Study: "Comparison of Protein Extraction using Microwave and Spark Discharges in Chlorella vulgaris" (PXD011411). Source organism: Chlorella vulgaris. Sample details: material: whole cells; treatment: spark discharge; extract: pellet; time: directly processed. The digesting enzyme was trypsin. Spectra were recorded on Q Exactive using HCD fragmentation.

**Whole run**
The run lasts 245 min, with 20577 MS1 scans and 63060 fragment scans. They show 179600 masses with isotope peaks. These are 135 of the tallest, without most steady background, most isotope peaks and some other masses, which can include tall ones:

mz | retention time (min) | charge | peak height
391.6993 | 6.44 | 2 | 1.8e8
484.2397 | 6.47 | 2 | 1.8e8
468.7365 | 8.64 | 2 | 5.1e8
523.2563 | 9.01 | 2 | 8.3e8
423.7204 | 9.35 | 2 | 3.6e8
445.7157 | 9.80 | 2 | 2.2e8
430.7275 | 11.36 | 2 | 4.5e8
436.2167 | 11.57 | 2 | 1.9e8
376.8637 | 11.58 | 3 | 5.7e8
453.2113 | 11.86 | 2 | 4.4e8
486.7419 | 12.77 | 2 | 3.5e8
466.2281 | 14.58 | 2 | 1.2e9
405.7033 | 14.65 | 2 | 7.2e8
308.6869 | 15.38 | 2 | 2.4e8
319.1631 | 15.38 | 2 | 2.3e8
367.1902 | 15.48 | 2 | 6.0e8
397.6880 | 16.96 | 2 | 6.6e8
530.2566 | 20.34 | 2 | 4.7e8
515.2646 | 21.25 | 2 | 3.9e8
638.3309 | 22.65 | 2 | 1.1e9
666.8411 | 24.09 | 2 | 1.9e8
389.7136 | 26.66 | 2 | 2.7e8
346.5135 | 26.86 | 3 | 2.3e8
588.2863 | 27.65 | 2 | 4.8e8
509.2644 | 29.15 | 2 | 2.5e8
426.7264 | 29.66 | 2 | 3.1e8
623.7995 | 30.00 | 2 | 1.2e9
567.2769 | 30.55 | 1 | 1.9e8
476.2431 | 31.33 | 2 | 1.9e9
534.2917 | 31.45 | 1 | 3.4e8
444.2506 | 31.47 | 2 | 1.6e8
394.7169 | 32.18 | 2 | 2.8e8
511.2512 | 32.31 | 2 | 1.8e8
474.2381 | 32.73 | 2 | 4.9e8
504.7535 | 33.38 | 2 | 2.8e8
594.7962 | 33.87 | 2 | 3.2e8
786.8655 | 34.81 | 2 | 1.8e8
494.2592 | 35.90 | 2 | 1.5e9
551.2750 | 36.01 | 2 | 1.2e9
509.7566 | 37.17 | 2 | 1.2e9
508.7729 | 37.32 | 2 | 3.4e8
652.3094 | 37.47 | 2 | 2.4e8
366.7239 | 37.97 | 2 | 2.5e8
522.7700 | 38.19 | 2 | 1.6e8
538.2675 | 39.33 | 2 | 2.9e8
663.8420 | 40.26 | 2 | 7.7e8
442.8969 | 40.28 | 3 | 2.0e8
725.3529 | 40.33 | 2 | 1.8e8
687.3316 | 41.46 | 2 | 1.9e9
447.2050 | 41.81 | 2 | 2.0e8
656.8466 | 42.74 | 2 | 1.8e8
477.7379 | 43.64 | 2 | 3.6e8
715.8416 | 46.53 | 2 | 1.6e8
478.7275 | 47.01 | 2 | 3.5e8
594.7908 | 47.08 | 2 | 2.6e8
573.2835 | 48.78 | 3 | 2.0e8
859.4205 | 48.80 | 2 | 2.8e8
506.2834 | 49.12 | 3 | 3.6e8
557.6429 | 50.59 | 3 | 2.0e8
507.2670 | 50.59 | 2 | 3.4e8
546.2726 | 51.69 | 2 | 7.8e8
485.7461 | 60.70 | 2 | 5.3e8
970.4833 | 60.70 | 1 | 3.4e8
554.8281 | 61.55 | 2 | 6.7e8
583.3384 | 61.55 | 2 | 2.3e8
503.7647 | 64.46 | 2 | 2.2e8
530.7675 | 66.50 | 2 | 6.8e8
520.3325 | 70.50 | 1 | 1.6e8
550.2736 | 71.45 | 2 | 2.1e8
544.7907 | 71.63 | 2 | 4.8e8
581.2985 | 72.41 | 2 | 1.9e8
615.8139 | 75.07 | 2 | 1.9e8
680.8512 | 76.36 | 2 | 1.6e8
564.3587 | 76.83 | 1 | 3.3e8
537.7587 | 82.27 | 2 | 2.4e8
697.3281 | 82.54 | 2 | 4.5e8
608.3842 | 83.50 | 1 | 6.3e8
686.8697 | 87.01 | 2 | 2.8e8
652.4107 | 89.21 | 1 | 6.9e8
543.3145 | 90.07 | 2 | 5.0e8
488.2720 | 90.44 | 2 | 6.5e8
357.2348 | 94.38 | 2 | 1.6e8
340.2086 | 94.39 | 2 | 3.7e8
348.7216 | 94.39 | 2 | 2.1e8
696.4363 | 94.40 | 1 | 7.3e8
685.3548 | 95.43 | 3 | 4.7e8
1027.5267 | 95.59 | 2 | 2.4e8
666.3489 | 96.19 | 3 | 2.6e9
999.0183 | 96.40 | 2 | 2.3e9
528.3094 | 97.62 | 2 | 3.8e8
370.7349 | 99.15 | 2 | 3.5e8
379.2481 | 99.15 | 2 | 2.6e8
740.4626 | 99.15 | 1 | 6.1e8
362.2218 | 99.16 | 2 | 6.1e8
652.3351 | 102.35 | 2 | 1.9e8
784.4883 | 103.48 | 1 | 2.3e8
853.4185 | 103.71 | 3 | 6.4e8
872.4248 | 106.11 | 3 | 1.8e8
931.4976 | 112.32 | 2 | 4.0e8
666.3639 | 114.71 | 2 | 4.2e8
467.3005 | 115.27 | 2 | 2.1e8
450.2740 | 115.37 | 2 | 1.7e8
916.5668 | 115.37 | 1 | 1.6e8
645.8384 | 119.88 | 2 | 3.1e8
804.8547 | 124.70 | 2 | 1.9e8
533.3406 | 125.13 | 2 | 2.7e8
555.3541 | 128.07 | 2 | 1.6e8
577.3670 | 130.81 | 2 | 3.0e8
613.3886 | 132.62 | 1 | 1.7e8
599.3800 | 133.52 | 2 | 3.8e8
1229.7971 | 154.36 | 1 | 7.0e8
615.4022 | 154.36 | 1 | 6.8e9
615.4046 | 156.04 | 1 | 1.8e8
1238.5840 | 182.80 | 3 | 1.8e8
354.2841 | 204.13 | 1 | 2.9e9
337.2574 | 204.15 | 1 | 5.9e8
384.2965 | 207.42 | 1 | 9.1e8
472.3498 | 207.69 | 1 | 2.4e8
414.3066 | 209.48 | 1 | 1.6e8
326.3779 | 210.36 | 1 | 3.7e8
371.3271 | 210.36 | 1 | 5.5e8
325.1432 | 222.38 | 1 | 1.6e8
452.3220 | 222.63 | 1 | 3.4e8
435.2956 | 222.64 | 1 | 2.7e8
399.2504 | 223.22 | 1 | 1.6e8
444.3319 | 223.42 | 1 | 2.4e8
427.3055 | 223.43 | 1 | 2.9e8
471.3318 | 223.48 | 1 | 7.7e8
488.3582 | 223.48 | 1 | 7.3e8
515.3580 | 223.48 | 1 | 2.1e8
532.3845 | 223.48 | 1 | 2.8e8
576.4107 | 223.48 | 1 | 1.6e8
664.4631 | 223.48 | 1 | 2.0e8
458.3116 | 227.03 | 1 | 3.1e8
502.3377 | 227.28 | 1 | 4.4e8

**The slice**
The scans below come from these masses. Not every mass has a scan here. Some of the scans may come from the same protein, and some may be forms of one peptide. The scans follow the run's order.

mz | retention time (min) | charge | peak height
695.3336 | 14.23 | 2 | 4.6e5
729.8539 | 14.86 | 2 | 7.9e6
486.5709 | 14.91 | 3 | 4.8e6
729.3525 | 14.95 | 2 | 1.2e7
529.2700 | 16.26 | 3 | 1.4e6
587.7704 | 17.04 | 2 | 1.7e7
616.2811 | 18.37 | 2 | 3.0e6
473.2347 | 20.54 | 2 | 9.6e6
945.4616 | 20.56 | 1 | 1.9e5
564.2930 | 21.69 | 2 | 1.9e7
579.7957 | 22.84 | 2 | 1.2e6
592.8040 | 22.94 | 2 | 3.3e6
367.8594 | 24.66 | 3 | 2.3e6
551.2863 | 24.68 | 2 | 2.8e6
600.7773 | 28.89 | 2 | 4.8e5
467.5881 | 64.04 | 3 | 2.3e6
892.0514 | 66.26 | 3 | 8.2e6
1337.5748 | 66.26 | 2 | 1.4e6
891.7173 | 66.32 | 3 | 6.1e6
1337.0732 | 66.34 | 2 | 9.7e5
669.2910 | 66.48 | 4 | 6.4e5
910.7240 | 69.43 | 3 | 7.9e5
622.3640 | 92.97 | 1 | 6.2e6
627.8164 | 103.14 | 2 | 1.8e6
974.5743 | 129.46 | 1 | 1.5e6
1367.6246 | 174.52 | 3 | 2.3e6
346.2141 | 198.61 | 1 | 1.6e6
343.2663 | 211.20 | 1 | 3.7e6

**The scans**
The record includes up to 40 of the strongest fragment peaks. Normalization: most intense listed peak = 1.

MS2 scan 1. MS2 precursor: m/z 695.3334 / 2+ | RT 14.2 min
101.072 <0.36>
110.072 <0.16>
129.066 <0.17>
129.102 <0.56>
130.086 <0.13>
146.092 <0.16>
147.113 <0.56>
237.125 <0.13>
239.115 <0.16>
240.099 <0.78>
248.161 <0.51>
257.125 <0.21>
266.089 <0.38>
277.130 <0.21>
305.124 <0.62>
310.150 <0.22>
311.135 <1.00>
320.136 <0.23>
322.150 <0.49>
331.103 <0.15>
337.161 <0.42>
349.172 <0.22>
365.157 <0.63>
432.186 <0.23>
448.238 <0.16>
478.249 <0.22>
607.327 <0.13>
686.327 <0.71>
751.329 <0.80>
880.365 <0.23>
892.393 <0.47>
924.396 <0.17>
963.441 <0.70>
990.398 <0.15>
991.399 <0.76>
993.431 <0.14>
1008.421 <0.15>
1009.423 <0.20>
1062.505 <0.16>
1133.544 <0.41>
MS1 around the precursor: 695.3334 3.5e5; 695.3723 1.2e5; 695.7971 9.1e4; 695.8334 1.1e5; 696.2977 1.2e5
Explained peaks:
y1 +K: 147.113
y3 +SD: 349.172
y4 +V: 448.238
y8: 892.393
y9 +A: 963.441
y10 +V: 1062.505
y11 +A: 1133.544
b2 +QQ: 257.125
y1-H2O: 129.102
y1-NH3: 130.086
y6-H2O(2+): 337.161
b2-H2O: 239.115
b2-NH3: 240.099
b3-H2O: 310.150
b3-NH3: 311.135
a1: 101.072
precursor-H2O(2+): 686.327
Likeliest peptide: QQAVASNNEVSDK
Conf.: 0.99
Alternatives: none close

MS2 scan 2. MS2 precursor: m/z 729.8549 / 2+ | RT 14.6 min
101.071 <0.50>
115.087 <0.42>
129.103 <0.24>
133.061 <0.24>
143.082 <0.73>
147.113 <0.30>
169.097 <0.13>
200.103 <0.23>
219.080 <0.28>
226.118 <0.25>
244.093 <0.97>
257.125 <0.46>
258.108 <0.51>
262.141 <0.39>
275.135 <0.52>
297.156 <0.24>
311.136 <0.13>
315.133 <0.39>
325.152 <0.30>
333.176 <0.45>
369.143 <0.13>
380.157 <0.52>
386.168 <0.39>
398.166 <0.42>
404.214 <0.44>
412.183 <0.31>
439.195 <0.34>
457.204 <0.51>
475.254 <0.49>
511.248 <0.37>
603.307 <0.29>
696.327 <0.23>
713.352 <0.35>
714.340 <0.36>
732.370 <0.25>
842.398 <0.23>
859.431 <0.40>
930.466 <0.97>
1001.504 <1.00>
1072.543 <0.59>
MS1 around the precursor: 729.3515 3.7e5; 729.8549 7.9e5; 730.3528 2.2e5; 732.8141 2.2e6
Explained peaks:
y1 +K: 147.113
y2 +D: 262.141
y3 +A: 333.176
y4 +A: 404.214
y5 +A: 475.254
y6 +Q: 603.307
y8 +QQ: 859.431
y9 +A: 930.466
y10 +A: 1001.504
y11 +A: 1072.543
b2 +AA: 143.082
b3 +D: 258.108
b4 +Q: 386.168
b5 +A: 457.204
y1-H2O: 129.103
y7-H2O: 713.352
y7-NH3: 714.340
y8-NH3: 842.398
b4-NH3: 369.143
b5-H2O: 439.195
a2: 115.087
int. QA: 200.103
int. DQ: 244.093
int. QQ: 257.125
int. ADQ: 315.133
imm(Q): 101.071
Likeliest peptide: AADQAAAQQQAAADK picked at isotope +1
Conf.: 0.99
Alternatives: none close

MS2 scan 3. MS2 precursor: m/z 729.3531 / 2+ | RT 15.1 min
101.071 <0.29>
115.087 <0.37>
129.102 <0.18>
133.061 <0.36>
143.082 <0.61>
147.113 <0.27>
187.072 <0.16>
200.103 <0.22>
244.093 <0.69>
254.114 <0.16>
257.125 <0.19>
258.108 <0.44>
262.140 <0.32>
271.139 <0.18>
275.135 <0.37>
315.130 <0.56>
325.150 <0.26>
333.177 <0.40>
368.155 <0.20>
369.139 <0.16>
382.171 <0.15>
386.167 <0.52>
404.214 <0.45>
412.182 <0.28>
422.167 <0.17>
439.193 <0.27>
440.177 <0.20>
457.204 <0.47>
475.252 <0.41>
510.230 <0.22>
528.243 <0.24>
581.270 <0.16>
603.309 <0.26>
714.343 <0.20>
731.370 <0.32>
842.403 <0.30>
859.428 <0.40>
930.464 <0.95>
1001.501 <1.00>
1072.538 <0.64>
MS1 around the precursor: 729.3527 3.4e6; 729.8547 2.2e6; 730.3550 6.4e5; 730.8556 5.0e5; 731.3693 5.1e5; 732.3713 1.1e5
Explained peaks:
y1 +K: 147.113
y2 +D: 262.140
y3 +A: 333.177
y4 +A: 404.214
y5 +A: 475.252
y6 +Q: 603.309
y7 +Q: 731.370
y8 +Q: 859.428
y9 +A: 930.464
y10 +A: 1001.501
y11 +A: 1072.538
b2 +AA: 143.082
b3 +D: 258.108
b4 +Q: 386.167
b5 +A: 457.204
b6 +A: 528.243
y1-H2O: 129.102
y7-NH3: 714.343
y8-NH3: 842.403
b4-H2O: 368.155
b4-NH3: 369.139
b5-H2O: 439.193
b5-NH3: 440.177
b6-H2O: 510.230
b7-H2O: 581.270
a2: 115.087
int. AD: 187.072
int. QA: 200.103
int. DQ: 244.093
int. QQ: 257.125
int. QAA: 271.139
int. ADQ: 315.130
imm(Q): 101.071
Likeliest peptide: AADQAAAQQQAAADK
Conf.: 0.99
Alternatives: none close

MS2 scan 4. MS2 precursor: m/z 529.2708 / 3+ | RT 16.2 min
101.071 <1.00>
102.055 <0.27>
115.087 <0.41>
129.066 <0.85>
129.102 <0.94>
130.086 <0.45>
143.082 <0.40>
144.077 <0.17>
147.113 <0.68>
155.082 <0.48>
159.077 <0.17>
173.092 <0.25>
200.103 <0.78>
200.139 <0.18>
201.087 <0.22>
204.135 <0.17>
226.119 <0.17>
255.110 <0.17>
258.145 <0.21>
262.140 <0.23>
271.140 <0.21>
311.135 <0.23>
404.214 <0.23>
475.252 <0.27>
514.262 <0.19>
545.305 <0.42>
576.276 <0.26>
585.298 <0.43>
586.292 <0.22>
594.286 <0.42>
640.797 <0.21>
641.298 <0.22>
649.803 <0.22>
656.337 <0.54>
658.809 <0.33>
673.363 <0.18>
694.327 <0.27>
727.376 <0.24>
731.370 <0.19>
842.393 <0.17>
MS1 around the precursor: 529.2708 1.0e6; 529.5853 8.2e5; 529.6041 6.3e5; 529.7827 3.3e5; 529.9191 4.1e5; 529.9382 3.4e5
Relative to scan 3, this peptide measures about 128.10 Da heavier. Recurring here: scan 3's y1, y2, y4, y5 and y7. Shifted by that mass: that scan's b4 to 514.262 (b5 here), b5 to 585.298 (b6 here), b6 to 656.337 (b7 here).
Explained peaks:
y1 +K: 147.113
y2 +D: 262.140
y4 +AA: 404.214
y5 +A: 475.252
y7 +QQ: 731.370
b2 +KA: 200.139
b5 +ADQ: 514.262
b6 +A: 585.298
b7 +A: 656.337
b8 +A: 727.376
y1-H2O: 129.102
y1-NH3: 130.086
y8-NH3: 842.393
y13-NH3(2+): 649.803
int. QAA: 271.140
imm(Q): 101.071
Likeliest peptide: KAADQAAAQQQAAADK
Conf.: 0.99
Alternatives: none close

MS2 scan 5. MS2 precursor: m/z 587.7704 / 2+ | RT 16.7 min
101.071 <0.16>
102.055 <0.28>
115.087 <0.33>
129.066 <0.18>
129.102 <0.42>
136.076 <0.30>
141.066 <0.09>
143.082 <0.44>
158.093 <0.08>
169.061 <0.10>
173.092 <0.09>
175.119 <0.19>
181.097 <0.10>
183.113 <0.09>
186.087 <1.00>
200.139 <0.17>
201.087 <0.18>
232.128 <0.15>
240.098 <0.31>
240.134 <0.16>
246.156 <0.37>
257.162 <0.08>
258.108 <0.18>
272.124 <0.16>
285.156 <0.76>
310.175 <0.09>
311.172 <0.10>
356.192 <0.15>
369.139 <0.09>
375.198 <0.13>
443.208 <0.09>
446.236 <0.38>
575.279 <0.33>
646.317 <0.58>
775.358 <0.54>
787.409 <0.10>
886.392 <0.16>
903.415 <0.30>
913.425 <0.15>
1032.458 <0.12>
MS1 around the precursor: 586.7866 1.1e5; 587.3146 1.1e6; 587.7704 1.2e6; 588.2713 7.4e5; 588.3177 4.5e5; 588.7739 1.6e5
Explained peaks:
y1 +R: 175.119
y2 +A: 246.156
y3 +E: 375.198
y4 +A: 446.236
y5 +E: 575.279
y6 +A: 646.317
y7 +E: 775.358
y8 +Q: 903.415
y9 +E: 1032.458
b2 +AA: 143.082
b3 +E: 272.124
y1-NH3: 158.093
y8-NH3: 886.392
y8-H2O(2+): 443.208
a2: 115.087
int. AE-CO: 173.092
int. AE: 201.087
int. EQ-H2O: 240.098
int. EQ: 258.108
imm(Q): 101.071
imm(E): 102.055
Likeliest peptide: AAEQEAEAEAR
Conf.: 0.99
Alternatives: none close

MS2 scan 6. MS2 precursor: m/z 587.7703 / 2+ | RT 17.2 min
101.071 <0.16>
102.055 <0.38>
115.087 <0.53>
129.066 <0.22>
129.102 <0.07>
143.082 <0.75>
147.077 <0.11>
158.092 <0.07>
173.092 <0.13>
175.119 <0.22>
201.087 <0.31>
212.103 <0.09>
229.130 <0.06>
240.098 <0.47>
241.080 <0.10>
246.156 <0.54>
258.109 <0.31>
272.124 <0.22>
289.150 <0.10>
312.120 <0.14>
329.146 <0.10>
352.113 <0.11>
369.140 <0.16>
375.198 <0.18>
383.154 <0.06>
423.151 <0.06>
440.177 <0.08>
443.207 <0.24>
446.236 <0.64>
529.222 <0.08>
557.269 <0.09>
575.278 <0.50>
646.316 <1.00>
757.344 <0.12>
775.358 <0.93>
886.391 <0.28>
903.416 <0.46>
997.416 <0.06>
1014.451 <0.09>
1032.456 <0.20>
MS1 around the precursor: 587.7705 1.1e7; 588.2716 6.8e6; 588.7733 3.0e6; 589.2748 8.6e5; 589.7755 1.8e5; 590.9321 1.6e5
The same precursor as scan 5. The peaks in common include that scan's y2, y3, y4, y5, y6, y7, y8 and y9.
Explained peaks:
y1 +R: 175.119
y2 +A: 246.156
y3 +E: 375.198
y4 +A: 446.236
y5 +E: 575.278
y6 +A: 646.316
y7 +E: 775.358
y8 +Q: 903.416
y9 +E: 1032.456
b2 +AA: 143.082
b3 +E: 272.124
b5 +QE: 529.222
y1-NH3: 158.092
y2-NH3: 229.130
y5-H2O: 557.269
y7-H2O: 757.344
y8-NH3: 886.391
y8-H2O(2+): 443.207
y9-H2O: 1014.451
b4-NH3: 383.154
a2: 115.087
int. AE-CO: 173.092
int. AE: 201.087
int. EQ-H2O: 240.098
int. EQ: 258.109
int. AEQ: 329.146
imm(Q): 101.071
imm(E): 102.055
Likeliest peptide: AAEQEAEAEAR
Conf.: 0.99
Alternatives: none close

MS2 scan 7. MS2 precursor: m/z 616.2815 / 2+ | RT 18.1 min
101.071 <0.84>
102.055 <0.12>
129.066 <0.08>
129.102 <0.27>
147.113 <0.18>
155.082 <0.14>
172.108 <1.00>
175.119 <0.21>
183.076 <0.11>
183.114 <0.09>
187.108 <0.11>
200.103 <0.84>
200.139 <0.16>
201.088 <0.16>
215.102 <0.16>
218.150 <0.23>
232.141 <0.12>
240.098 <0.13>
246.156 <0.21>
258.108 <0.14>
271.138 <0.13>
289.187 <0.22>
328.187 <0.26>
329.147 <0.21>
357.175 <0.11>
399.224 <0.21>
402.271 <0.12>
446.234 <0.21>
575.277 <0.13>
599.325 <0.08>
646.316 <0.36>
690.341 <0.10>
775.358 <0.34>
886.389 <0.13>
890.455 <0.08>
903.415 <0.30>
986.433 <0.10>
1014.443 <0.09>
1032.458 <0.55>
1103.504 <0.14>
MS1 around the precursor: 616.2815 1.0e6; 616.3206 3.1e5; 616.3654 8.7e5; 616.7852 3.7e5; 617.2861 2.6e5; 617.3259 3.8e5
Against scan 5, this peptide measures about 57.02 Da heavier. The peaks in common include that scan's y1, y2, y4, y5, y6, y7, y8 and y9. Shifted by that mass: that scan's b2 to 200.103, b3 to 329.147.
Explained peaks:
y1 +R: 175.119
y2 +A: 246.156
y4 +AE: 446.234
y5 +E: 575.277
y6 +A: 646.316
y7 +E: 775.358
y8 +Q: 903.415
y9 +E: 1032.458
y10 +A: 1103.504
b1 +[Carbamidomethyl]-A: 129.066
b2 +A: 200.103
b3 +E: 329.147
y8-NH3: 886.389
y9-H2O: 1014.443
a1: 101.071
a2: 172.108
int. AE-H2O: 183.076
int. AE: 201.088
int. EQ-H2O: 240.098
int. EQ: 258.108
imm(E): 102.055
Likeliest peptide: [Carbamidomethyl]-AAEQEAEAEAR
Conf.: 0.80
Alternatives: none close

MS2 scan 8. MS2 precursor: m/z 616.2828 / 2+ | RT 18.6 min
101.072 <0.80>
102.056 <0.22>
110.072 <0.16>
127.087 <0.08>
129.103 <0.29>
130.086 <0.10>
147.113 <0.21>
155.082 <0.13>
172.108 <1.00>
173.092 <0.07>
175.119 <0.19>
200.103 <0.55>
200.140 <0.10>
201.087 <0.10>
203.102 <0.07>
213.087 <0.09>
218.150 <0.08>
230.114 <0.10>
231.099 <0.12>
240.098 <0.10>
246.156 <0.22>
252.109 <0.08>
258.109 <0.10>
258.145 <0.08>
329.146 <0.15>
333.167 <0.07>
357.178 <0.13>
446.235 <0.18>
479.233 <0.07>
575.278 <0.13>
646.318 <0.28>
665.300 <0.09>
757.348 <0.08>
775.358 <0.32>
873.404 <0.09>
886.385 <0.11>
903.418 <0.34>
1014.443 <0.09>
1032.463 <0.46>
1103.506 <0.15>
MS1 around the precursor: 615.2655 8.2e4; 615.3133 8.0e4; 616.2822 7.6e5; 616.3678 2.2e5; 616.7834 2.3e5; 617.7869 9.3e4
Against scan 5, this peptide measures about 57.02 Da heavier. The peaks in common include that scan's y1, y2, y4, y5, y6, y7, y8 and y9. Moved by the same mass: that scan's b2 to 200.103, b3 to 329.146.
Explained peaks:
y1 +R: 175.119
y2 +A: 246.156
y4 +AE: 446.235
y5 +E: 575.278
y6 +A: 646.318
y7 +E: 775.358
y8 +Q: 903.418
y9 +E: 1032.463
y10 +A: 1103.506
b2 +[Carbamidomethyl]-AA: 200.103
b3 +E: 329.146
y7-H2O: 757.348
y8-NH3: 886.385
y9-H2O: 1014.443
a1: 101.072
a2: 172.108
int. AE-CO: 173.092
int. AE: 201.087
int. EQ-CO: 230.114
int. EQ-H2O: 240.098
int. EQ: 258.109
imm(E): 102.056
Likeliest peptide: [Carbamidomethyl]-AAEQEAEAEAR
Conf.: 0.80
Alternatives: none close

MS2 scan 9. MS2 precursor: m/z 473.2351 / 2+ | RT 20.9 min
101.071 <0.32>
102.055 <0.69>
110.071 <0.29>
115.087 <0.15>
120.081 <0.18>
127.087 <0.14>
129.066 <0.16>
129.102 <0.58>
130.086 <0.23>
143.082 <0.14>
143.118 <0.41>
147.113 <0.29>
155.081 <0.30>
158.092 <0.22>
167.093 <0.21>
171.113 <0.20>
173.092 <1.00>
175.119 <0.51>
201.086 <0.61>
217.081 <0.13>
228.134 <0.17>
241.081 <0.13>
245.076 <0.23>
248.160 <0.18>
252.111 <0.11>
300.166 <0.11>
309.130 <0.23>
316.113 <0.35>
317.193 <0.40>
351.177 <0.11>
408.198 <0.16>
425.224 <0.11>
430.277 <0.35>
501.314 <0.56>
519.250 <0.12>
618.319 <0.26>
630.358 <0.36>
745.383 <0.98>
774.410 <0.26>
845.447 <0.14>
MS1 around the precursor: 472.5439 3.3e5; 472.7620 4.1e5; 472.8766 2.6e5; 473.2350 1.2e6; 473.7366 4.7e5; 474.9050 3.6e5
Explained peaks:
y1 +R: 175.119
y3 +AA: 317.193
y4 +I: 430.277
y5 +A: 501.314
y6 +E: 630.358
y7 +D: 745.383
b2 +AE: 201.086
b3 +D: 316.113
y1-NH3: 158.092
y3-NH3: 300.166
a2: 173.092
int. AA-CO: 115.087
int. AA: 143.082
int. ED-CO: 217.081
int. ED: 245.076
imm(E): 102.055
Likeliest peptide: AEDEAIAAR
Conf.: 0.99
Alternatives: none close

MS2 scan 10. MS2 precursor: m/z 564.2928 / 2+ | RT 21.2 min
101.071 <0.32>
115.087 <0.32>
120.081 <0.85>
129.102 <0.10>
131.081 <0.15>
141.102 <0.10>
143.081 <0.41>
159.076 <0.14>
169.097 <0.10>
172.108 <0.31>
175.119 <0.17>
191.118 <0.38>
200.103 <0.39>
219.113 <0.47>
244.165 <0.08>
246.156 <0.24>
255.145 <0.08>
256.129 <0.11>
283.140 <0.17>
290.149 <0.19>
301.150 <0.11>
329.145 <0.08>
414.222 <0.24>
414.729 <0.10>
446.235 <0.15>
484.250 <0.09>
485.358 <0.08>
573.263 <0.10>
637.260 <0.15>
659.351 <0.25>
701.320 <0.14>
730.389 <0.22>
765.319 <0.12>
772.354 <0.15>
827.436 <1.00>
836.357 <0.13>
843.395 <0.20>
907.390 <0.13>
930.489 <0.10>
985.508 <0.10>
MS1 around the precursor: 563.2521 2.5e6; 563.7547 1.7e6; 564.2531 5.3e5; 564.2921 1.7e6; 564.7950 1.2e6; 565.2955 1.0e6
Explained peaks:
y1 +R: 175.119
y2 +A: 246.156
y4 +AE: 446.235
y6 +NV: 659.351
y7 +A: 730.389
y8 +P: 827.436
y8(2+): 414.222
y10 +GT: 985.508
b2 +AA: 143.081
b3 +G: 200.103
b4 +T: 301.150
y10-H2O(2+): 484.250
b4-H2O: 283.140
a2: 115.087
a3: 172.108
int. GT-CO: 131.081
int. PA-CO: 141.102
int. GT: 159.076
int. PA: 169.097
int. GTP: 256.129
Likeliest peptide: AAGTPANVAEAR
Conf.: 0.99
Alternatives: none close
Probable co-eluting peptide: FAAAQEDM[Oxidation]AR [z=2] - b2 219.113, b3 290.149, y5 637.260, y6 765.319, y7 836.357, y8 907.390

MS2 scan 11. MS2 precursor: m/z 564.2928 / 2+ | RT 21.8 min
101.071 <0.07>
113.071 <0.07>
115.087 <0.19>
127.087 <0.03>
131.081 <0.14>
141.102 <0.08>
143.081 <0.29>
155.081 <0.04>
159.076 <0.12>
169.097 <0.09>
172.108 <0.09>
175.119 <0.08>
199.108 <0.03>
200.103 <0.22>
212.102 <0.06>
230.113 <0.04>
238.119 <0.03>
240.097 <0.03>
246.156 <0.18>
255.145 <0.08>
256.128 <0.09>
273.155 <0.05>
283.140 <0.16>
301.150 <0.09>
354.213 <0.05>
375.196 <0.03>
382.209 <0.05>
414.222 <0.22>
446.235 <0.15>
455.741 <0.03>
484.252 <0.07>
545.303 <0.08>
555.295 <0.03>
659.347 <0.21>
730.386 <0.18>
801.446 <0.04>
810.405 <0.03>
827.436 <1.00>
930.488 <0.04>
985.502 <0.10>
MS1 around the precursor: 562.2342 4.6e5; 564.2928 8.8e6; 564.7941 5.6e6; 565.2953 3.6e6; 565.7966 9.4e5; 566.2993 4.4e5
The same precursor as scan 10. The peaks in common include that scan's y1, y2, y4, y6, y7, y8, y8(2+) and y10.
Explained peaks:
y1 +R: 175.119
y2 +A: 246.156
y3 +E: 375.196
y4 +A: 446.235
y5 +V: 545.303
y6 +N: 659.347
y7 +A: 730.386
y8 +P: 827.436
y8(2+): 414.222
y10 +GT: 985.502
b2 +AA: 143.081
b3 +G: 200.103
b4 +T: 301.150
y8-NH3: 810.405
y9-H2O(2+): 455.741
y10-H2O(2+): 484.252
b4-H2O: 283.140
a2: 115.087
a3: 172.108
a4: 273.155
int. GT-CO: 131.081
int. PA-CO: 141.102
int. GT: 159.076
int. PA: 169.097
int. TP: 199.108
int. AGT-H2O: 212.102
int. AGT: 230.113
int. GTP-H2O: 238.119
int. GTP: 256.128
int. PANV: 382.209
Likeliest peptide: AAGTPANVAEAR
Conf.: 0.99
Alternatives: none close

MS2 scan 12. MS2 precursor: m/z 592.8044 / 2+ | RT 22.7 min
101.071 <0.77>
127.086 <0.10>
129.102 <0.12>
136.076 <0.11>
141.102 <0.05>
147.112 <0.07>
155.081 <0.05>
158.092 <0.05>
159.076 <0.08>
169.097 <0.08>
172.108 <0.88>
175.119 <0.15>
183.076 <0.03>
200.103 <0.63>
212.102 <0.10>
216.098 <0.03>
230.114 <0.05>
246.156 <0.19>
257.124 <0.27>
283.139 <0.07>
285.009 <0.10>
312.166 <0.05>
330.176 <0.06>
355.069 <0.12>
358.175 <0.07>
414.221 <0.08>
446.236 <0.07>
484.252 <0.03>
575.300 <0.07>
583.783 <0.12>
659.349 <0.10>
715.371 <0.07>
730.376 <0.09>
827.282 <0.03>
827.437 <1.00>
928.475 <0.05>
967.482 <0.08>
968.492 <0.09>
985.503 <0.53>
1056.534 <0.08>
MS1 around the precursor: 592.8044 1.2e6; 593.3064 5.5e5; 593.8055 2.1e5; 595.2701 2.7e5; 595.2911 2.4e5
Compared with scan 10, the neutral mass is about 57.02 Da heavier. Recurring here: that scan's y1, y2, y4, y6, y7, y8, y8(2+) and y10. Shifted by that mass: that scan's b2 to 200.103, b3 to 257.124, b4 to 358.175.
Explained peaks:
y1 +R: 175.119
y2 +A: 246.156
y4 +AE: 446.236
y6 +NV: 659.349
y6(2+): 330.176
y7 +A: 730.376
y8 +P: 827.437
y8(2+): 414.221
y9 +T: 928.475
y10 +G: 985.503
y11 +A: 1056.534
b2 +[Carbamidomethyl]-AA: 200.103
b3 +G: 257.124
b4 +T: 358.175
y1-NH3: 158.092
y10-H2O: 967.482
y10-NH3: 968.492
y10-H2O(2+): 484.252
a1: 101.071
a2: 172.108
int. PA-CO: 141.102
int. GT: 159.076
int. PA: 169.097
int. AGT-H2O: 212.102
int. AGT: 230.114
int. PAN: 283.139
Likeliest peptide: [Carbamidomethyl]-AAGTPANVAEAR
Conf.: 0.70
Alternatives: none close

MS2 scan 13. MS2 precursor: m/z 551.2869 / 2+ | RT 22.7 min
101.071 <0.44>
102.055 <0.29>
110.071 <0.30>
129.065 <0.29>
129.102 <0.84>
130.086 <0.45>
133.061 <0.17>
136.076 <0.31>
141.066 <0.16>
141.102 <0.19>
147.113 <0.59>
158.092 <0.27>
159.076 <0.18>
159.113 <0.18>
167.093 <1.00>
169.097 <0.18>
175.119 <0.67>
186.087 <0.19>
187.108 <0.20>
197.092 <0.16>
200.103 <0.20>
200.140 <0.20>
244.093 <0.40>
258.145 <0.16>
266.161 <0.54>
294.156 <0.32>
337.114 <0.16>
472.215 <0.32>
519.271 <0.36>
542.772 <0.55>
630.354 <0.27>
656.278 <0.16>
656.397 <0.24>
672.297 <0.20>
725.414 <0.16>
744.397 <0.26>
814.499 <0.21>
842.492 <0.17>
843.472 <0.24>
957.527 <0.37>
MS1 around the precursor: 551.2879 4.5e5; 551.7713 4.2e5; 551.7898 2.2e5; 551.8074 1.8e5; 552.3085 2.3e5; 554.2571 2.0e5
Relative to scan 9, this peptide measures about 156.10 Da heavier. The peaks in common include scan 9's y1 and y6. Shifted by that mass: that scan's b3 to 472.215 (b4 here).
Explained peaks:
y1 +R: 175.119
y6: 630.354
b4: 472.215
b6 +EA: 672.297
y1-NH3: 158.092
precursor-NH3(2+): 542.772
imm(E): 102.055
Likeliest peptide: RAEDEAIAAR
Conf.: 0.90
Alternatives: none close

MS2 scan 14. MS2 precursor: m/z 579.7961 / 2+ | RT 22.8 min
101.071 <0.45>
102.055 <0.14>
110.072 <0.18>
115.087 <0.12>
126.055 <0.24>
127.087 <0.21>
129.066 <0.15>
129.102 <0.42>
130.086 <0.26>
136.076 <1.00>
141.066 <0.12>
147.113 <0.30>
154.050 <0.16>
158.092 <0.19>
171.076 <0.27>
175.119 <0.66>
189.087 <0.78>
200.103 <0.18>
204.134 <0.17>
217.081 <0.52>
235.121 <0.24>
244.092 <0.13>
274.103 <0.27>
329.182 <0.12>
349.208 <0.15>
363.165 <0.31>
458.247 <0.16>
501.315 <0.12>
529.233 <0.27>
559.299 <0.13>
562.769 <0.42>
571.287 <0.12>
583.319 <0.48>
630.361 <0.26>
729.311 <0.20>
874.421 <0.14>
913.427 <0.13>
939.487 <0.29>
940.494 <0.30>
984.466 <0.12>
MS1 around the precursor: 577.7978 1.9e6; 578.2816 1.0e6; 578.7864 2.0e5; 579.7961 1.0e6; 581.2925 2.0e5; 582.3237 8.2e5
Explained peaks:
y1 +R: 175.119
y5: 501.315
y6 +E: 630.361
y8 +ED: 874.421
b4: 529.233
b6 +EA: 729.311
b8 +IA: 913.427
b9 +A: 984.466
y1-NH3: 158.092
precursor-NH3(2+): 571.287
imm(E): 102.055
Likeliest peptide: [Carbamidomethyl]-RAEDEAIAAR
Conf.: 0.40
Alternatives: RAE[Carbamidomethyl]DEAIAAR (confidence 0.05); RAED[Carbamidomethyl]EAIAAR (confidence 0.05)

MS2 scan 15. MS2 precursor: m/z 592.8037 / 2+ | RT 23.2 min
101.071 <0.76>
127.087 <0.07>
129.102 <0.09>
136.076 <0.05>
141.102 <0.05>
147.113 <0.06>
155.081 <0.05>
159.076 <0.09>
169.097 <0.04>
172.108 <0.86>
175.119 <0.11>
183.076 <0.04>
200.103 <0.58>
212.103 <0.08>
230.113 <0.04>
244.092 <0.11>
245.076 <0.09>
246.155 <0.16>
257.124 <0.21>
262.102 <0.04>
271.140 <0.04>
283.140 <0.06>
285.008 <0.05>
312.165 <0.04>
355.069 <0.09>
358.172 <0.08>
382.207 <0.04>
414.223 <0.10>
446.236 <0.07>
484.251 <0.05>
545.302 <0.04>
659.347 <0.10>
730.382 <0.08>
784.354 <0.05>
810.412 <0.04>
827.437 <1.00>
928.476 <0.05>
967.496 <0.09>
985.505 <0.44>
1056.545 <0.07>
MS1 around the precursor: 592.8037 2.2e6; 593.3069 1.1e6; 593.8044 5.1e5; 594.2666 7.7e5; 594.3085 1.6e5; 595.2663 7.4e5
Against scan 10, this peptide measures about 57.02 Da heavier. The peaks in common include scan 10's y1, y2, y4, y6, y7, y8, y8(2+) and y10. Moved by the same mass: that scan's b2 to 200.103, b3 to 257.124, b4 to 358.172.
Explained peaks:
y1 +R: 175.119
y2 +A: 246.155
y4 +AE: 446.236
y5 +V: 545.302
y6 +N: 659.347
y7 +A: 730.382
y8 +P: 827.437
y8(2+): 414.223
y9 +T: 928.476
y10 +G: 985.505
y11 +A: 1056.545
b2 +[Carbamidomethyl]-AA: 200.103
b3 +G: 257.124
b4 +T: 358.172
b9: 810.412
y10-H2O: 967.496
y10-H2O(2+): 484.251
a1: 101.071
a2: 172.108
int. PA-CO: 141.102
int. GT: 159.076
int. PA: 169.097
int. AGT-H2O: 212.103
int. AGT: 230.113
int. PAN: 283.140
int. PANV: 382.207
Likeliest peptide: [Carbamidomethyl]-AAGTPANVAEAR
Conf.: 0.65
Alternatives: none close

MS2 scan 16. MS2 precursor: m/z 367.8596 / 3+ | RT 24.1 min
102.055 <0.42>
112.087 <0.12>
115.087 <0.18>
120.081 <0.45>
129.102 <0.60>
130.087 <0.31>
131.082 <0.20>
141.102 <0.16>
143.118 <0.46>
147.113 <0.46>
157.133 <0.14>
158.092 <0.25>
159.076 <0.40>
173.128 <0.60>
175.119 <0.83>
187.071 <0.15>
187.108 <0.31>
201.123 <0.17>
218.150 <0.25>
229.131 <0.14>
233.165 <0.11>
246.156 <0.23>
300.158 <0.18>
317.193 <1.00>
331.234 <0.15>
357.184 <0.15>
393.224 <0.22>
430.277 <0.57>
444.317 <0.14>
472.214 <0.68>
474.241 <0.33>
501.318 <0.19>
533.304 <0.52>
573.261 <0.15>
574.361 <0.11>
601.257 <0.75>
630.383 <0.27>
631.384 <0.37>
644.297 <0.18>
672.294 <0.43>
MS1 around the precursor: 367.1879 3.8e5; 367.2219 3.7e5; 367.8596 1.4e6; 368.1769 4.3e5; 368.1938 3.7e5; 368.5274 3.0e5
The same neutral mass as scan 13, in a different charge state. Shared peaks include scan 13's b4, b6 and y1.
Explained peaks:
y1 +R: 175.119
y2 +A: 246.156
y3 +A: 317.193
y4 +I: 430.277
y5 +A: 501.318
b3 +RAE: 357.184
b4 +D: 472.214
b5 +E: 601.257
b6 +A: 672.294
y1-NH3: 158.092
y2-NH3: 229.131
a5: 573.261
a6: 644.297
imm(E): 102.055
imm(R-NH3): 112.087
Likeliest peptide: RAEDEAIAAR
Conf.: 0.99
Alternatives: none close

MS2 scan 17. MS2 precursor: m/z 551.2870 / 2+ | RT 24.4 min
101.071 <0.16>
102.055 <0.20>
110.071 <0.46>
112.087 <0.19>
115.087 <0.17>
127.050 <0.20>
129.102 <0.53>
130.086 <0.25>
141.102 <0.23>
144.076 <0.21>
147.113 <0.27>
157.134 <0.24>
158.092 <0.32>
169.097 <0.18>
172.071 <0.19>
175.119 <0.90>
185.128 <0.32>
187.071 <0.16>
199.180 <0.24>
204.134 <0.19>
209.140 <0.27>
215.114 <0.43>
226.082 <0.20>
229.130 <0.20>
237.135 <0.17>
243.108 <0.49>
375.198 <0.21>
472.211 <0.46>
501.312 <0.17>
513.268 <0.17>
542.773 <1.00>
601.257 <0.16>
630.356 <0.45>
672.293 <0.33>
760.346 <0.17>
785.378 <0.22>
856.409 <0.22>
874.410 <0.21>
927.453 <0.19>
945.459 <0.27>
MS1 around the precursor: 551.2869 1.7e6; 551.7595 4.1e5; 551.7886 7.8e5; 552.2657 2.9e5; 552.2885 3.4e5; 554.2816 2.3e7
Same precursor as scan 13, but 2 min later. The peaks in common include that scan's b4, b6, y1 and y6.
Explained peaks:
y1 +R: 175.119
y5: 501.312
y6 +E: 630.356
y9 +AED: 945.459
b4: 472.211
b5 +E: 601.257
b6 +A: 672.293
b7 +I: 785.378
b8 +A: 856.409
b9 +A: 927.453
y1-NH3: 158.092
y2-NH3: 229.130
precursor-NH3(2+): 542.773
int. AI-CO: 157.134
int. AI: 185.128
imm(E): 102.055
imm(R-NH3): 112.087
Likeliest peptide: RAEDEAIAAR
Conf.: 0.99
Alternatives: none close

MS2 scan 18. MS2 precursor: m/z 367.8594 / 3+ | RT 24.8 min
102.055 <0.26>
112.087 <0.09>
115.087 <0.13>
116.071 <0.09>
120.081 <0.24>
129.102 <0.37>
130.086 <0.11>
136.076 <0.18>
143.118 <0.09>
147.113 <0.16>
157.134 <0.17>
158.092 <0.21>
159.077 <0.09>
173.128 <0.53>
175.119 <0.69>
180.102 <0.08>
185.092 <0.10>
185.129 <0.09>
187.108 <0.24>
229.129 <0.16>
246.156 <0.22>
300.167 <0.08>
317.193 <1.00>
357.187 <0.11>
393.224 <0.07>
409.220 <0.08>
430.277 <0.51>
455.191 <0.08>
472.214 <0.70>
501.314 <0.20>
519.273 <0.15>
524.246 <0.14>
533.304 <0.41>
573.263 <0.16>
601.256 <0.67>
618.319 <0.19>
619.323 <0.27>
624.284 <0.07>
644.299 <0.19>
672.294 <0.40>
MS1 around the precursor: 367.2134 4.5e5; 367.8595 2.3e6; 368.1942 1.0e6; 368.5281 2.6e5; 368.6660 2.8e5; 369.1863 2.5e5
The same precursor as scan 16. The peaks in common include scan 16's b4, b5, b6, y1, y2, y3, y4 and y5.
Explained peaks:
y1 +R: 175.119
y2 +A: 246.156
y3 +A: 317.193
y4 +I: 430.277
y5 +A: 501.314
b3 +RAE: 357.187
b4 +D: 472.214
b5 +E: 601.256
b6 +A: 672.294
y1-NH3: 158.092
y2-NH3: 229.129
y3-NH3: 300.167
b4-NH3: 455.191
a5: 573.263
a6: 644.299
int. AI-CO: 157.134
int. AI: 185.129
imm(E): 102.055
imm(R-NH3): 112.087
Likeliest peptide: RAEDEAIAAR
Conf.: 0.99
Alternatives: none close

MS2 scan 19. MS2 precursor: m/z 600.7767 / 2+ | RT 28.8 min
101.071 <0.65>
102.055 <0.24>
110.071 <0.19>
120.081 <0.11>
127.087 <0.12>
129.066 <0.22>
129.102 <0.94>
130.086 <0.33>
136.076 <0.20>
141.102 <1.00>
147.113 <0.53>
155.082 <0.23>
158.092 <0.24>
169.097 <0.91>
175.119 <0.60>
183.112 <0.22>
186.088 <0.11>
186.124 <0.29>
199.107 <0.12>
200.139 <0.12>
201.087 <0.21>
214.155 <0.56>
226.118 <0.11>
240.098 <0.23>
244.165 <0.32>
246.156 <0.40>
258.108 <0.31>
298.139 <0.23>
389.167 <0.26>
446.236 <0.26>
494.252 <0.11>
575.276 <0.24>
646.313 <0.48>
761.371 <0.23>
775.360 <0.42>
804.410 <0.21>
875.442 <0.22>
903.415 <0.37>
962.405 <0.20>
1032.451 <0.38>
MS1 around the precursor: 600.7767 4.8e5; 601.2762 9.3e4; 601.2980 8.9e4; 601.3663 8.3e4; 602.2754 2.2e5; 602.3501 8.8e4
Compared with scan 5, this peptide measures about 26.01 Da heavier. Recurring here: that scan's y1, y2, y4, y5, y6, y7, y8 and y9. Moved by the same mass: that scan's b2 to 169.097, b3 to 298.139.
Explained peaks:
y1 +R: 175.119
y2 +A: 246.156
y4 +AE: 446.236
y5 +E: 575.276
y6 +A: 646.313
y7 +E: 775.360
y8 +Q: 903.415
y9 +E: 1032.451
b2 +[Delta:H(2)C(2)]-AA: 169.097
b3 +E: 298.139
y1-NH3: 158.092
a2: 141.102
int. AE: 201.087
int. EQ-H2O: 240.098
int. EQ: 258.108
imm(Q): 101.071
imm(E): 102.055
Likeliest peptide: [Delta:H(2)C(2)]-AAEQEAEAEAR
Conf.: 0.80
Alternatives: none close

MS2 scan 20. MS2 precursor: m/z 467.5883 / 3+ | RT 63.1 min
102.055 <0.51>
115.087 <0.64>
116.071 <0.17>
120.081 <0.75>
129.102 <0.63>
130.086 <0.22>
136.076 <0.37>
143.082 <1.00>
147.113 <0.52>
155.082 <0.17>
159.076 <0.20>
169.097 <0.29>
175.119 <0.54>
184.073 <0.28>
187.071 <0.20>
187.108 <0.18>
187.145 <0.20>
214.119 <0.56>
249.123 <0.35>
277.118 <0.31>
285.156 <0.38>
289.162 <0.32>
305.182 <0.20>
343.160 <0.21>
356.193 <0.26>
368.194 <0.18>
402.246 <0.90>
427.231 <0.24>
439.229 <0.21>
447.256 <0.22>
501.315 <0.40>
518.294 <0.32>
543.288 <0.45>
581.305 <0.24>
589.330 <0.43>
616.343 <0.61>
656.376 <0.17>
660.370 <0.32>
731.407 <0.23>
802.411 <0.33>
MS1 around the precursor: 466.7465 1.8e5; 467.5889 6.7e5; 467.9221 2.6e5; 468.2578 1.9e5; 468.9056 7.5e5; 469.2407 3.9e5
Explained peaks:
y1 +K: 147.113
y3 +SA: 305.182
y5 +AA: 447.256
y6 +A: 518.294
y7 +A: 589.330
y8 +A: 660.370
y9 +A: 731.407
b2 +AA: 143.082
b3 +A: 214.119
b4 +A: 285.156
b5 +A: 356.193
b6 +A: 427.231
y1-H2O: 129.102
y1-NH3: 130.086
b8-H2O: 581.305
a2: 115.087
Likeliest peptide: AAAAAAATAAAAAAASAK
Conf.: 0.99
Alternatives: none close

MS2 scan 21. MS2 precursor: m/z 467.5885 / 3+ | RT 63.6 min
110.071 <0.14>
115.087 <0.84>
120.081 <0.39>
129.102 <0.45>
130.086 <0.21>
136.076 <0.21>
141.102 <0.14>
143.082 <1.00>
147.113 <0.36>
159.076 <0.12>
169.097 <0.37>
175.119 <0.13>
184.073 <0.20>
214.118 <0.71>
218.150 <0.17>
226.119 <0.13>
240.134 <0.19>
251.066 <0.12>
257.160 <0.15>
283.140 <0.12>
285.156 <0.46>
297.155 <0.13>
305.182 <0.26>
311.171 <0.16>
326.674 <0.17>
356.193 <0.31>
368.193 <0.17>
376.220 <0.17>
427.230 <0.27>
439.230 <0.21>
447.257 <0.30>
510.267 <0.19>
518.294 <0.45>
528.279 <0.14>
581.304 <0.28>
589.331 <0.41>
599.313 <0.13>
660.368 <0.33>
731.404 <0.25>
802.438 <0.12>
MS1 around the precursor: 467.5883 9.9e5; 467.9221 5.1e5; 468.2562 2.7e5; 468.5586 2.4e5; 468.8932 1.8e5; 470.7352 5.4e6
Same precursor as scan 20. Recurring here: that scan's b6, y1, y3, y5, y6, y7, y8 and y9.
Explained peaks:
y1 +K: 147.113
y2 +A: 218.150
y3 +S: 305.182
y4 +A: 376.220
y5 +A: 447.257
y6 +A: 518.294
y7 +A: 589.331
y8 +A: 660.368
y9 +A: 731.404
y10 +A: 802.438
b2 +AA: 143.082
b3 +A: 214.118
b4 +A: 285.156
b5 +A: 356.193
b6 +A: 427.230
b8 +AT: 599.313
y1-H2O: 129.102
y1-NH3: 130.086
b8-H2O: 581.304
a2: 115.087
a4: 257.160
int. AS: 159.076
Likeliest peptide: AAAAAAATAAAAAAASAK
Conf.: 0.98
Alternatives: none close

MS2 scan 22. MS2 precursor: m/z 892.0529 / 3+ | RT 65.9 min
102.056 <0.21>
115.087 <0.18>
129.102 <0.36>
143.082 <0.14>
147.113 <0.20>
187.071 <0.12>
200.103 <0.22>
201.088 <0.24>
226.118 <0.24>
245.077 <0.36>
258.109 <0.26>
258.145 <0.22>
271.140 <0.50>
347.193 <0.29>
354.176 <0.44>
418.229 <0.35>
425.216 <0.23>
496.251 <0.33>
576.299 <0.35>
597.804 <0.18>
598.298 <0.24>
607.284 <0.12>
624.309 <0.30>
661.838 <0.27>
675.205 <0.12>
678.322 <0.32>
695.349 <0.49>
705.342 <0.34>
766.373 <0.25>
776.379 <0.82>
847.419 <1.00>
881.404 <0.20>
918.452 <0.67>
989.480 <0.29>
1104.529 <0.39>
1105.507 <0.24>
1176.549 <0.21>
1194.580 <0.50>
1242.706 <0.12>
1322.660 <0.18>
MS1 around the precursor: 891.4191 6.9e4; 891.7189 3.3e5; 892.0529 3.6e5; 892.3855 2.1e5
Explained peaks:
y1 +K: 147.113
y3 +AE: 347.193
y4 +A: 418.229
y6 +SA: 576.299
y7 +E: 705.342
y8 +A: 776.379
y9 +A: 847.419
y10 +A: 918.452
y11 +A: 989.480
y12 +D: 1104.529
b2 +QA: 200.103
b3 +A: 271.140
b5 +PQ: 496.251
b6 +Q: 624.309
b7 +A: 695.349
b8 +A: 766.373
b9 +D: 881.404
y1-H2O: 129.102
y2-H2O: 258.145
b6-NH3: 607.284
b7-NH3: 678.322
int. AA-CO: 115.087
int. AA: 143.082
int. AD: 187.071
int. EA: 201.088
int. PQ: 226.118
int. DE: 245.077
int. AAD: 258.109
int. PQQ: 354.176
int. APQQ: 425.216
imm(E): 102.056
Likeliest peptide: QAAPQQAADEEDDEADAAAAESAAAEK picked at isotope +1
Conf.: 0.99
Alternatives: none close

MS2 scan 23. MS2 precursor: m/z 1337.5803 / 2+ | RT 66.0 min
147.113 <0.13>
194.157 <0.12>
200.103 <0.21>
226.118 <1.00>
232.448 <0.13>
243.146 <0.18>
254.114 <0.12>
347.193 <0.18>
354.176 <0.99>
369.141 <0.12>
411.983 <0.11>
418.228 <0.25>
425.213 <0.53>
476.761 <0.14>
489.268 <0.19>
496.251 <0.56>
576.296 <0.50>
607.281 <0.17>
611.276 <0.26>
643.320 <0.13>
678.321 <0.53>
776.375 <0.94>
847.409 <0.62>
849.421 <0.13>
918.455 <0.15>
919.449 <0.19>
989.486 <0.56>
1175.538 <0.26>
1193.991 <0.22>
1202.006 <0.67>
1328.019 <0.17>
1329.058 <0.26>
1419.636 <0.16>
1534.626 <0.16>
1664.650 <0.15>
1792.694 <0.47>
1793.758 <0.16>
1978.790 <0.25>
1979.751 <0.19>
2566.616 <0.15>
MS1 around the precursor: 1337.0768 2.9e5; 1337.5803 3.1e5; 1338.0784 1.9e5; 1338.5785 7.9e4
Explained peaks:
y1 +K: 147.113
y3 +AE: 347.193
y4 +A: 418.228
y5 +A: 489.268
y6 +S: 576.296
y8 +AE: 776.375
y9 +A: 847.409
y10 +A: 918.455
y11 +A: 989.486
y13 +AD: 1175.538
y15 +DE: 1419.636
y16 +D: 1534.626
y20: 1978.790
y24(2+): 1202.006
b2 +QA: 200.103
b5 +APQ: 496.251
b3-NH3: 254.114
b6-NH3: 607.281
b7-NH3: 678.321
a3: 243.146
int. PQ: 226.118
int. PQQ: 354.176
int. APQQ: 425.213
int. PQQAAD: 611.276
Likeliest peptide: QAAPQQAADEEDDEADAAAAESAAAEK picked at isotope +1
Conf.: 0.99
Alternatives: none close

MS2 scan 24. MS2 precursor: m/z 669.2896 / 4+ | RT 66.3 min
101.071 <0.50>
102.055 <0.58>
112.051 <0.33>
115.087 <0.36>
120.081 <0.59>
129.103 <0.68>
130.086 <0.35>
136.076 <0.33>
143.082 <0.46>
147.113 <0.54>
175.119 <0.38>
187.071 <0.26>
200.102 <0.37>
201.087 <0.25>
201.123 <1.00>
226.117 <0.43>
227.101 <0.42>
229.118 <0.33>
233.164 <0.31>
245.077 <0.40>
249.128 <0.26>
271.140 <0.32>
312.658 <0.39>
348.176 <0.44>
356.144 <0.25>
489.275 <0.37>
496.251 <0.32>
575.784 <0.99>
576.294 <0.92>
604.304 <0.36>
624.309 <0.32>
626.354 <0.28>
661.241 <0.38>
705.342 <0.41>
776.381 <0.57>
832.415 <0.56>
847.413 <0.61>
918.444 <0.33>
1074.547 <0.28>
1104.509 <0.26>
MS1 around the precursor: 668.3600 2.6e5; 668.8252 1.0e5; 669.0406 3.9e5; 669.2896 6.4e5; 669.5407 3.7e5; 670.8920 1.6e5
Explained peaks:
y1 +K: 147.113
y6: 576.294
y7 +E: 705.342
y8 +A: 776.381
y9 +A: 847.413
y10 +A: 918.444
y12 +DA: 1104.509
b2 +QA: 200.102
b3 +A: 271.140
b5 +PQ: 496.251
b6 +Q: 624.309
y1-H2O: 129.103
y1-NH3: 130.086
a1: 101.071
imm(E): 102.055
Likeliest peptide: QAAPQQAADEEDDEADAAAAESAAAEK picked at isotope +1
Conf.: 0.90
Alternatives: none close

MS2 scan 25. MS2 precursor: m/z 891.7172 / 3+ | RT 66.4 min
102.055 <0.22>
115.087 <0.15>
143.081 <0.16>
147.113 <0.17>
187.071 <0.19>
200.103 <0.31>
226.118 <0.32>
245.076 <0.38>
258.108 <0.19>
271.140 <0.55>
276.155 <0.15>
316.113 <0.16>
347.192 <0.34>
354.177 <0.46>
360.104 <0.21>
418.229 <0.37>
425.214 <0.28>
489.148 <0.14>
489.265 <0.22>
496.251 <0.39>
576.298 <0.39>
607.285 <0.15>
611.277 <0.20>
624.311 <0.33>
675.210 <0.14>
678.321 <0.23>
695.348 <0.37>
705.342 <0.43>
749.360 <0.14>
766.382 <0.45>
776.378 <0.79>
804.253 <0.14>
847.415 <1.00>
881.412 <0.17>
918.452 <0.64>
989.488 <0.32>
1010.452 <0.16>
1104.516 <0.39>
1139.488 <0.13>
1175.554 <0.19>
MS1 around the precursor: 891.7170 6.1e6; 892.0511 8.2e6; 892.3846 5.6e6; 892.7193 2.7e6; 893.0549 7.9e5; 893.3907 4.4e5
Explained peaks:
y1 +K: 147.113
y2 +E: 276.155
y3 +A: 347.192
y4 +A: 418.229
y5 +A: 489.265
y6 +S: 576.298
y7 +E: 705.342
y8 +A: 776.378
y9 +A: 847.415
y10 +A: 918.452
y11 +A: 989.488
y12 +D: 1104.516
y13 +A: 1175.554
b2 +QA: 200.103
b3 +A: 271.140
b5 +PQ: 496.251
b6 +Q: 624.311
b7 +A: 695.348
b8 +A: 766.382
b9 +D: 881.412
b10 +E: 1010.452
b11 +E: 1139.488
b6-NH3: 607.285
b7-NH3: 678.321
b8-NH3: 749.360
int. AA-CO: 115.087
int. AA: 143.081
int. AD: 187.071
int. PQ: 226.118
int. DE: 245.076
int. AAD: 258.108
int. ADE: 316.113
int. PQQ: 354.177
int. EDD: 360.104
int. APQQ: 425.214
int. DEED: 489.148
int. PQQAAD: 611.277
imm(E): 102.055
Likeliest peptide: QAAPQQAADEEDDEADAAAAESAAAEK
Conf.: 0.99
Alternatives: none close

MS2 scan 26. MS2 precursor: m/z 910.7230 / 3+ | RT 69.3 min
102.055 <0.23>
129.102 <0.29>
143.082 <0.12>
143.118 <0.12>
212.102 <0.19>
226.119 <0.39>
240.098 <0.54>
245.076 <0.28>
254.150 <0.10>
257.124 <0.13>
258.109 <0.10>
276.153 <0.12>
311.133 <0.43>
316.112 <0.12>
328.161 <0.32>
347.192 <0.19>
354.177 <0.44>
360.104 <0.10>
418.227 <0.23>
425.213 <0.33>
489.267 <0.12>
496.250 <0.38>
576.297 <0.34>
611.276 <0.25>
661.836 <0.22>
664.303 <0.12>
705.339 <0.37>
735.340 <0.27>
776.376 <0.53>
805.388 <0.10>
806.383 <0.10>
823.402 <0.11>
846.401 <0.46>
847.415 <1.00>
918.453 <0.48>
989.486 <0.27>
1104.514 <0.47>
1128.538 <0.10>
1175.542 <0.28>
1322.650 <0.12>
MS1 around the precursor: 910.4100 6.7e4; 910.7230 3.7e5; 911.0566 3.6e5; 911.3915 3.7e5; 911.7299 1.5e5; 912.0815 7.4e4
Relative to scan 25, the neutral mass is about 57.02 Da heavier. The peaks in common include that scan's y6, y7, y8, y9, y10, y11, y12 and y13. Shifted by that mass: that scan's b2 to 257.124, b3 to 328.161, b8 to 823.402.
Explained peaks:
y2 +EK: 276.153
y3 +A: 347.192
y4 +A: 418.227
y5 +A: 489.267
y6 +S: 576.297
y7 +E: 705.339
y8 +A: 776.376
y9 +A: 847.415
y10 +A: 918.453
y11 +A: 989.486
y12 +D: 1104.514
y13 +A: 1175.542
b2 +[Carbamidomethyl]-QA: 257.124
b3 +A: 328.161
b4 +P: 425.213
b8: 823.402
y1-H2O: 129.102
b2-NH3: 240.098
b3-NH3: 311.133
b6-NH3: 664.303
b7-NH3: 735.340
b8-H2O: 805.388
b8-NH3: 806.383
int. AA: 143.082
int. PQ: 226.119
int. DE: 245.076
int. AAD: 258.109
int. ADE: 316.112
int. PQQ: 354.177
int. EDD: 360.104
int. PQQAA: 496.250
int. PQQAAD: 611.276
imm(E): 102.055
Likeliest peptide: [Carbamidomethyl]-QAAPQQAADEEDDEADAAAAESAAAEK
Conf.: 0.50
Alternatives: none close

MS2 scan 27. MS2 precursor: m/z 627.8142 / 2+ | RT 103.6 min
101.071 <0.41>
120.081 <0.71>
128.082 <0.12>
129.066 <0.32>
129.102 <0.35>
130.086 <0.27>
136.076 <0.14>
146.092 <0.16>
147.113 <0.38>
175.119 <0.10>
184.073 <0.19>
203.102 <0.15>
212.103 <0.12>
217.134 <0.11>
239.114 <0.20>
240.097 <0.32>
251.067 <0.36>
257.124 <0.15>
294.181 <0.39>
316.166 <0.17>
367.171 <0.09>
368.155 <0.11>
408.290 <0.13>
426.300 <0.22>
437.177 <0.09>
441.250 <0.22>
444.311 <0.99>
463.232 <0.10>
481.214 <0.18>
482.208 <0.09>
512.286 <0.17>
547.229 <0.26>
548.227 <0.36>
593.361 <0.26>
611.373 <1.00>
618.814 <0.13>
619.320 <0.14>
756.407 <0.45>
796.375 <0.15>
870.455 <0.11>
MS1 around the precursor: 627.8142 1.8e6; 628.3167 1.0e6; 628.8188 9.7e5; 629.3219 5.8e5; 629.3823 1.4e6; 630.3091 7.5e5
Explained peaks:
y1 +K: 147.113
y2 +F: 294.181
y3 +F: 441.250
y4 +A: 512.286
y6 +PF: 756.407
y7 +N: 870.455
b2 +QQ: 257.124
y1-H2O: 129.102
y1-NH3: 130.086
b2-H2O: 239.114
b2-NH3: 240.097
b3-H2O: 367.171
b3-NH3: 368.155
b4-H2O: 481.214
b7-H2O: 796.375
a1: 101.071
precursor-H2O(2+): 618.814
int. NP: 212.103
int. PFA: 316.166
int. PFAF: 463.232
imm(F): 120.081
precursor-H2O(2+) 13C: 619.320
Likeliest peptide: QQQNPFAFFK
Conf.: 0.99
Alternatives: none close

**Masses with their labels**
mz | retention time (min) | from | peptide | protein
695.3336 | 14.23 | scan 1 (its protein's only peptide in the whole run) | QQAVASNNEVSDK | Uncharacterized protein (A0A9D4YUT0) (rests on one peptide)
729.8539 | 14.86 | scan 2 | AADQAAAQQQAAADK picked at isotope +1 | NAD(P)-binding domain-containing protein (A0A9D4TN01)
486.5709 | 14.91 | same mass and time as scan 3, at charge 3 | AADQAAAQQQAAADK | NAD(P)-binding domain-containing protein (A0A9D4TN01)
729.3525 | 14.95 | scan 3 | AADQAAAQQQAAADK | NAD(P)-binding domain-containing protein (A0A9D4TN01)
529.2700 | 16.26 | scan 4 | KAADQAAAQQQAAADK | NAD(P)-binding domain-containing protein (A0A9D4TN01)
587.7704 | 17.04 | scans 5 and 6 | AAEQEAEAEAR | NAD(P)-binding domain-containing protein (A0A9D4TN01)
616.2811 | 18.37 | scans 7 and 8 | [Carbamidomethyl]-AAEQEAEAEAR (uncertain) | NAD(P)-binding domain-containing protein (A0A9D4TN01), if the peptide is right
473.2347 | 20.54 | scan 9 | AEDEAIAAR | NAD(P)-binding domain-containing protein (A0A9D4TN01)
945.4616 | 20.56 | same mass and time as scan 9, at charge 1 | AEDEAIAAR | NAD(P)-binding domain-containing protein (A0A9D4TN01)
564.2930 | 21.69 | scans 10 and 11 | AAGTPANVAEAR | NAD(P)-binding domain-containing protein (A0A9D4TN01)
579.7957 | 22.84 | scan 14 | [Carbamidomethyl]-RAEDEAIAAR (only a guess) | NAD(P)-binding domain-containing protein (A0A9D4TN01), if the peptide is right
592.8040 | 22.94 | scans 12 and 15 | [Carbamidomethyl]-AAGTPANVAEAR (uncertain) | NAD(P)-binding domain-containing protein (A0A9D4TN01), if the peptide is right
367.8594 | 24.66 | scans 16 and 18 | RAEDEAIAAR | NAD(P)-binding domain-containing protein (A0A9D4TN01)
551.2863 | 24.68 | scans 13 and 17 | RAEDEAIAAR | NAD(P)-binding domain-containing protein (A0A9D4TN01)
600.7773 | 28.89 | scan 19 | [Delta:H(2)C(2)]-AAEQEAEAEAR (uncertain) | NAD(P)-binding domain-containing protein (A0A9D4TN01), if the peptide is right
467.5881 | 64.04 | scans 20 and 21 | AAAAAAATAAAAAAASAK | NAD(P)-binding domain-containing protein (A0A9D4TN01)
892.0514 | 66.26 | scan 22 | QAAPQQAADEEDDEADAAAAESAAAEK picked at isotope +1 | NAD(P)-binding domain-containing protein (A0A9D4TN01)
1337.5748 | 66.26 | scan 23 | QAAPQQAADEEDDEADAAAAESAAAEK picked at isotope +1 | NAD(P)-binding domain-containing protein (A0A9D4TN01)
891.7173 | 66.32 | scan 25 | QAAPQQAADEEDDEADAAAAESAAAEK | NAD(P)-binding domain-containing protein (A0A9D4TN01)
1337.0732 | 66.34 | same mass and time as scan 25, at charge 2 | QAAPQQAADEEDDEADAAAAESAAAEK | NAD(P)-binding domain-containing protein (A0A9D4TN01)
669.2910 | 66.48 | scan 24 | QAAPQQAADEEDDEADAAAAESAAAEK picked at isotope +1 | NAD(P)-binding domain-containing protein (A0A9D4TN01)
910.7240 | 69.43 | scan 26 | [Carbamidomethyl]-QAAPQQAADEEDDEADAAAAESAAAEK (uncertain) | NAD(P)-binding domain-containing protein (A0A9D4TN01), if the peptide is right
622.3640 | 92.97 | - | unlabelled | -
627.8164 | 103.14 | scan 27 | QQQNPFAFFK | NAD(P)-binding domain-containing protein (A0A9D4TN01)
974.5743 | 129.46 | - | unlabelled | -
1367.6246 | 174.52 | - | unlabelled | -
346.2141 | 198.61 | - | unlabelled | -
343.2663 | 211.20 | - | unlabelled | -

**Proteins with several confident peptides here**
- Scans 2, 3, 4, 5, 6, 9, 10, 11, 13, 16, 17, 18, 20, 21, 22, 23, 24, 25 and 27: 9 peptides of NAD(P)-binding domain-containing protein (D9Q98_010055, A0A9D4TN01). These scans cover residues 600-609, 611-653, 689-699, 707-716, 757-774 and 777-788 of its 838 residues. Scans 7, 8, 12, 14, 15, 19 and 26 may belong here too.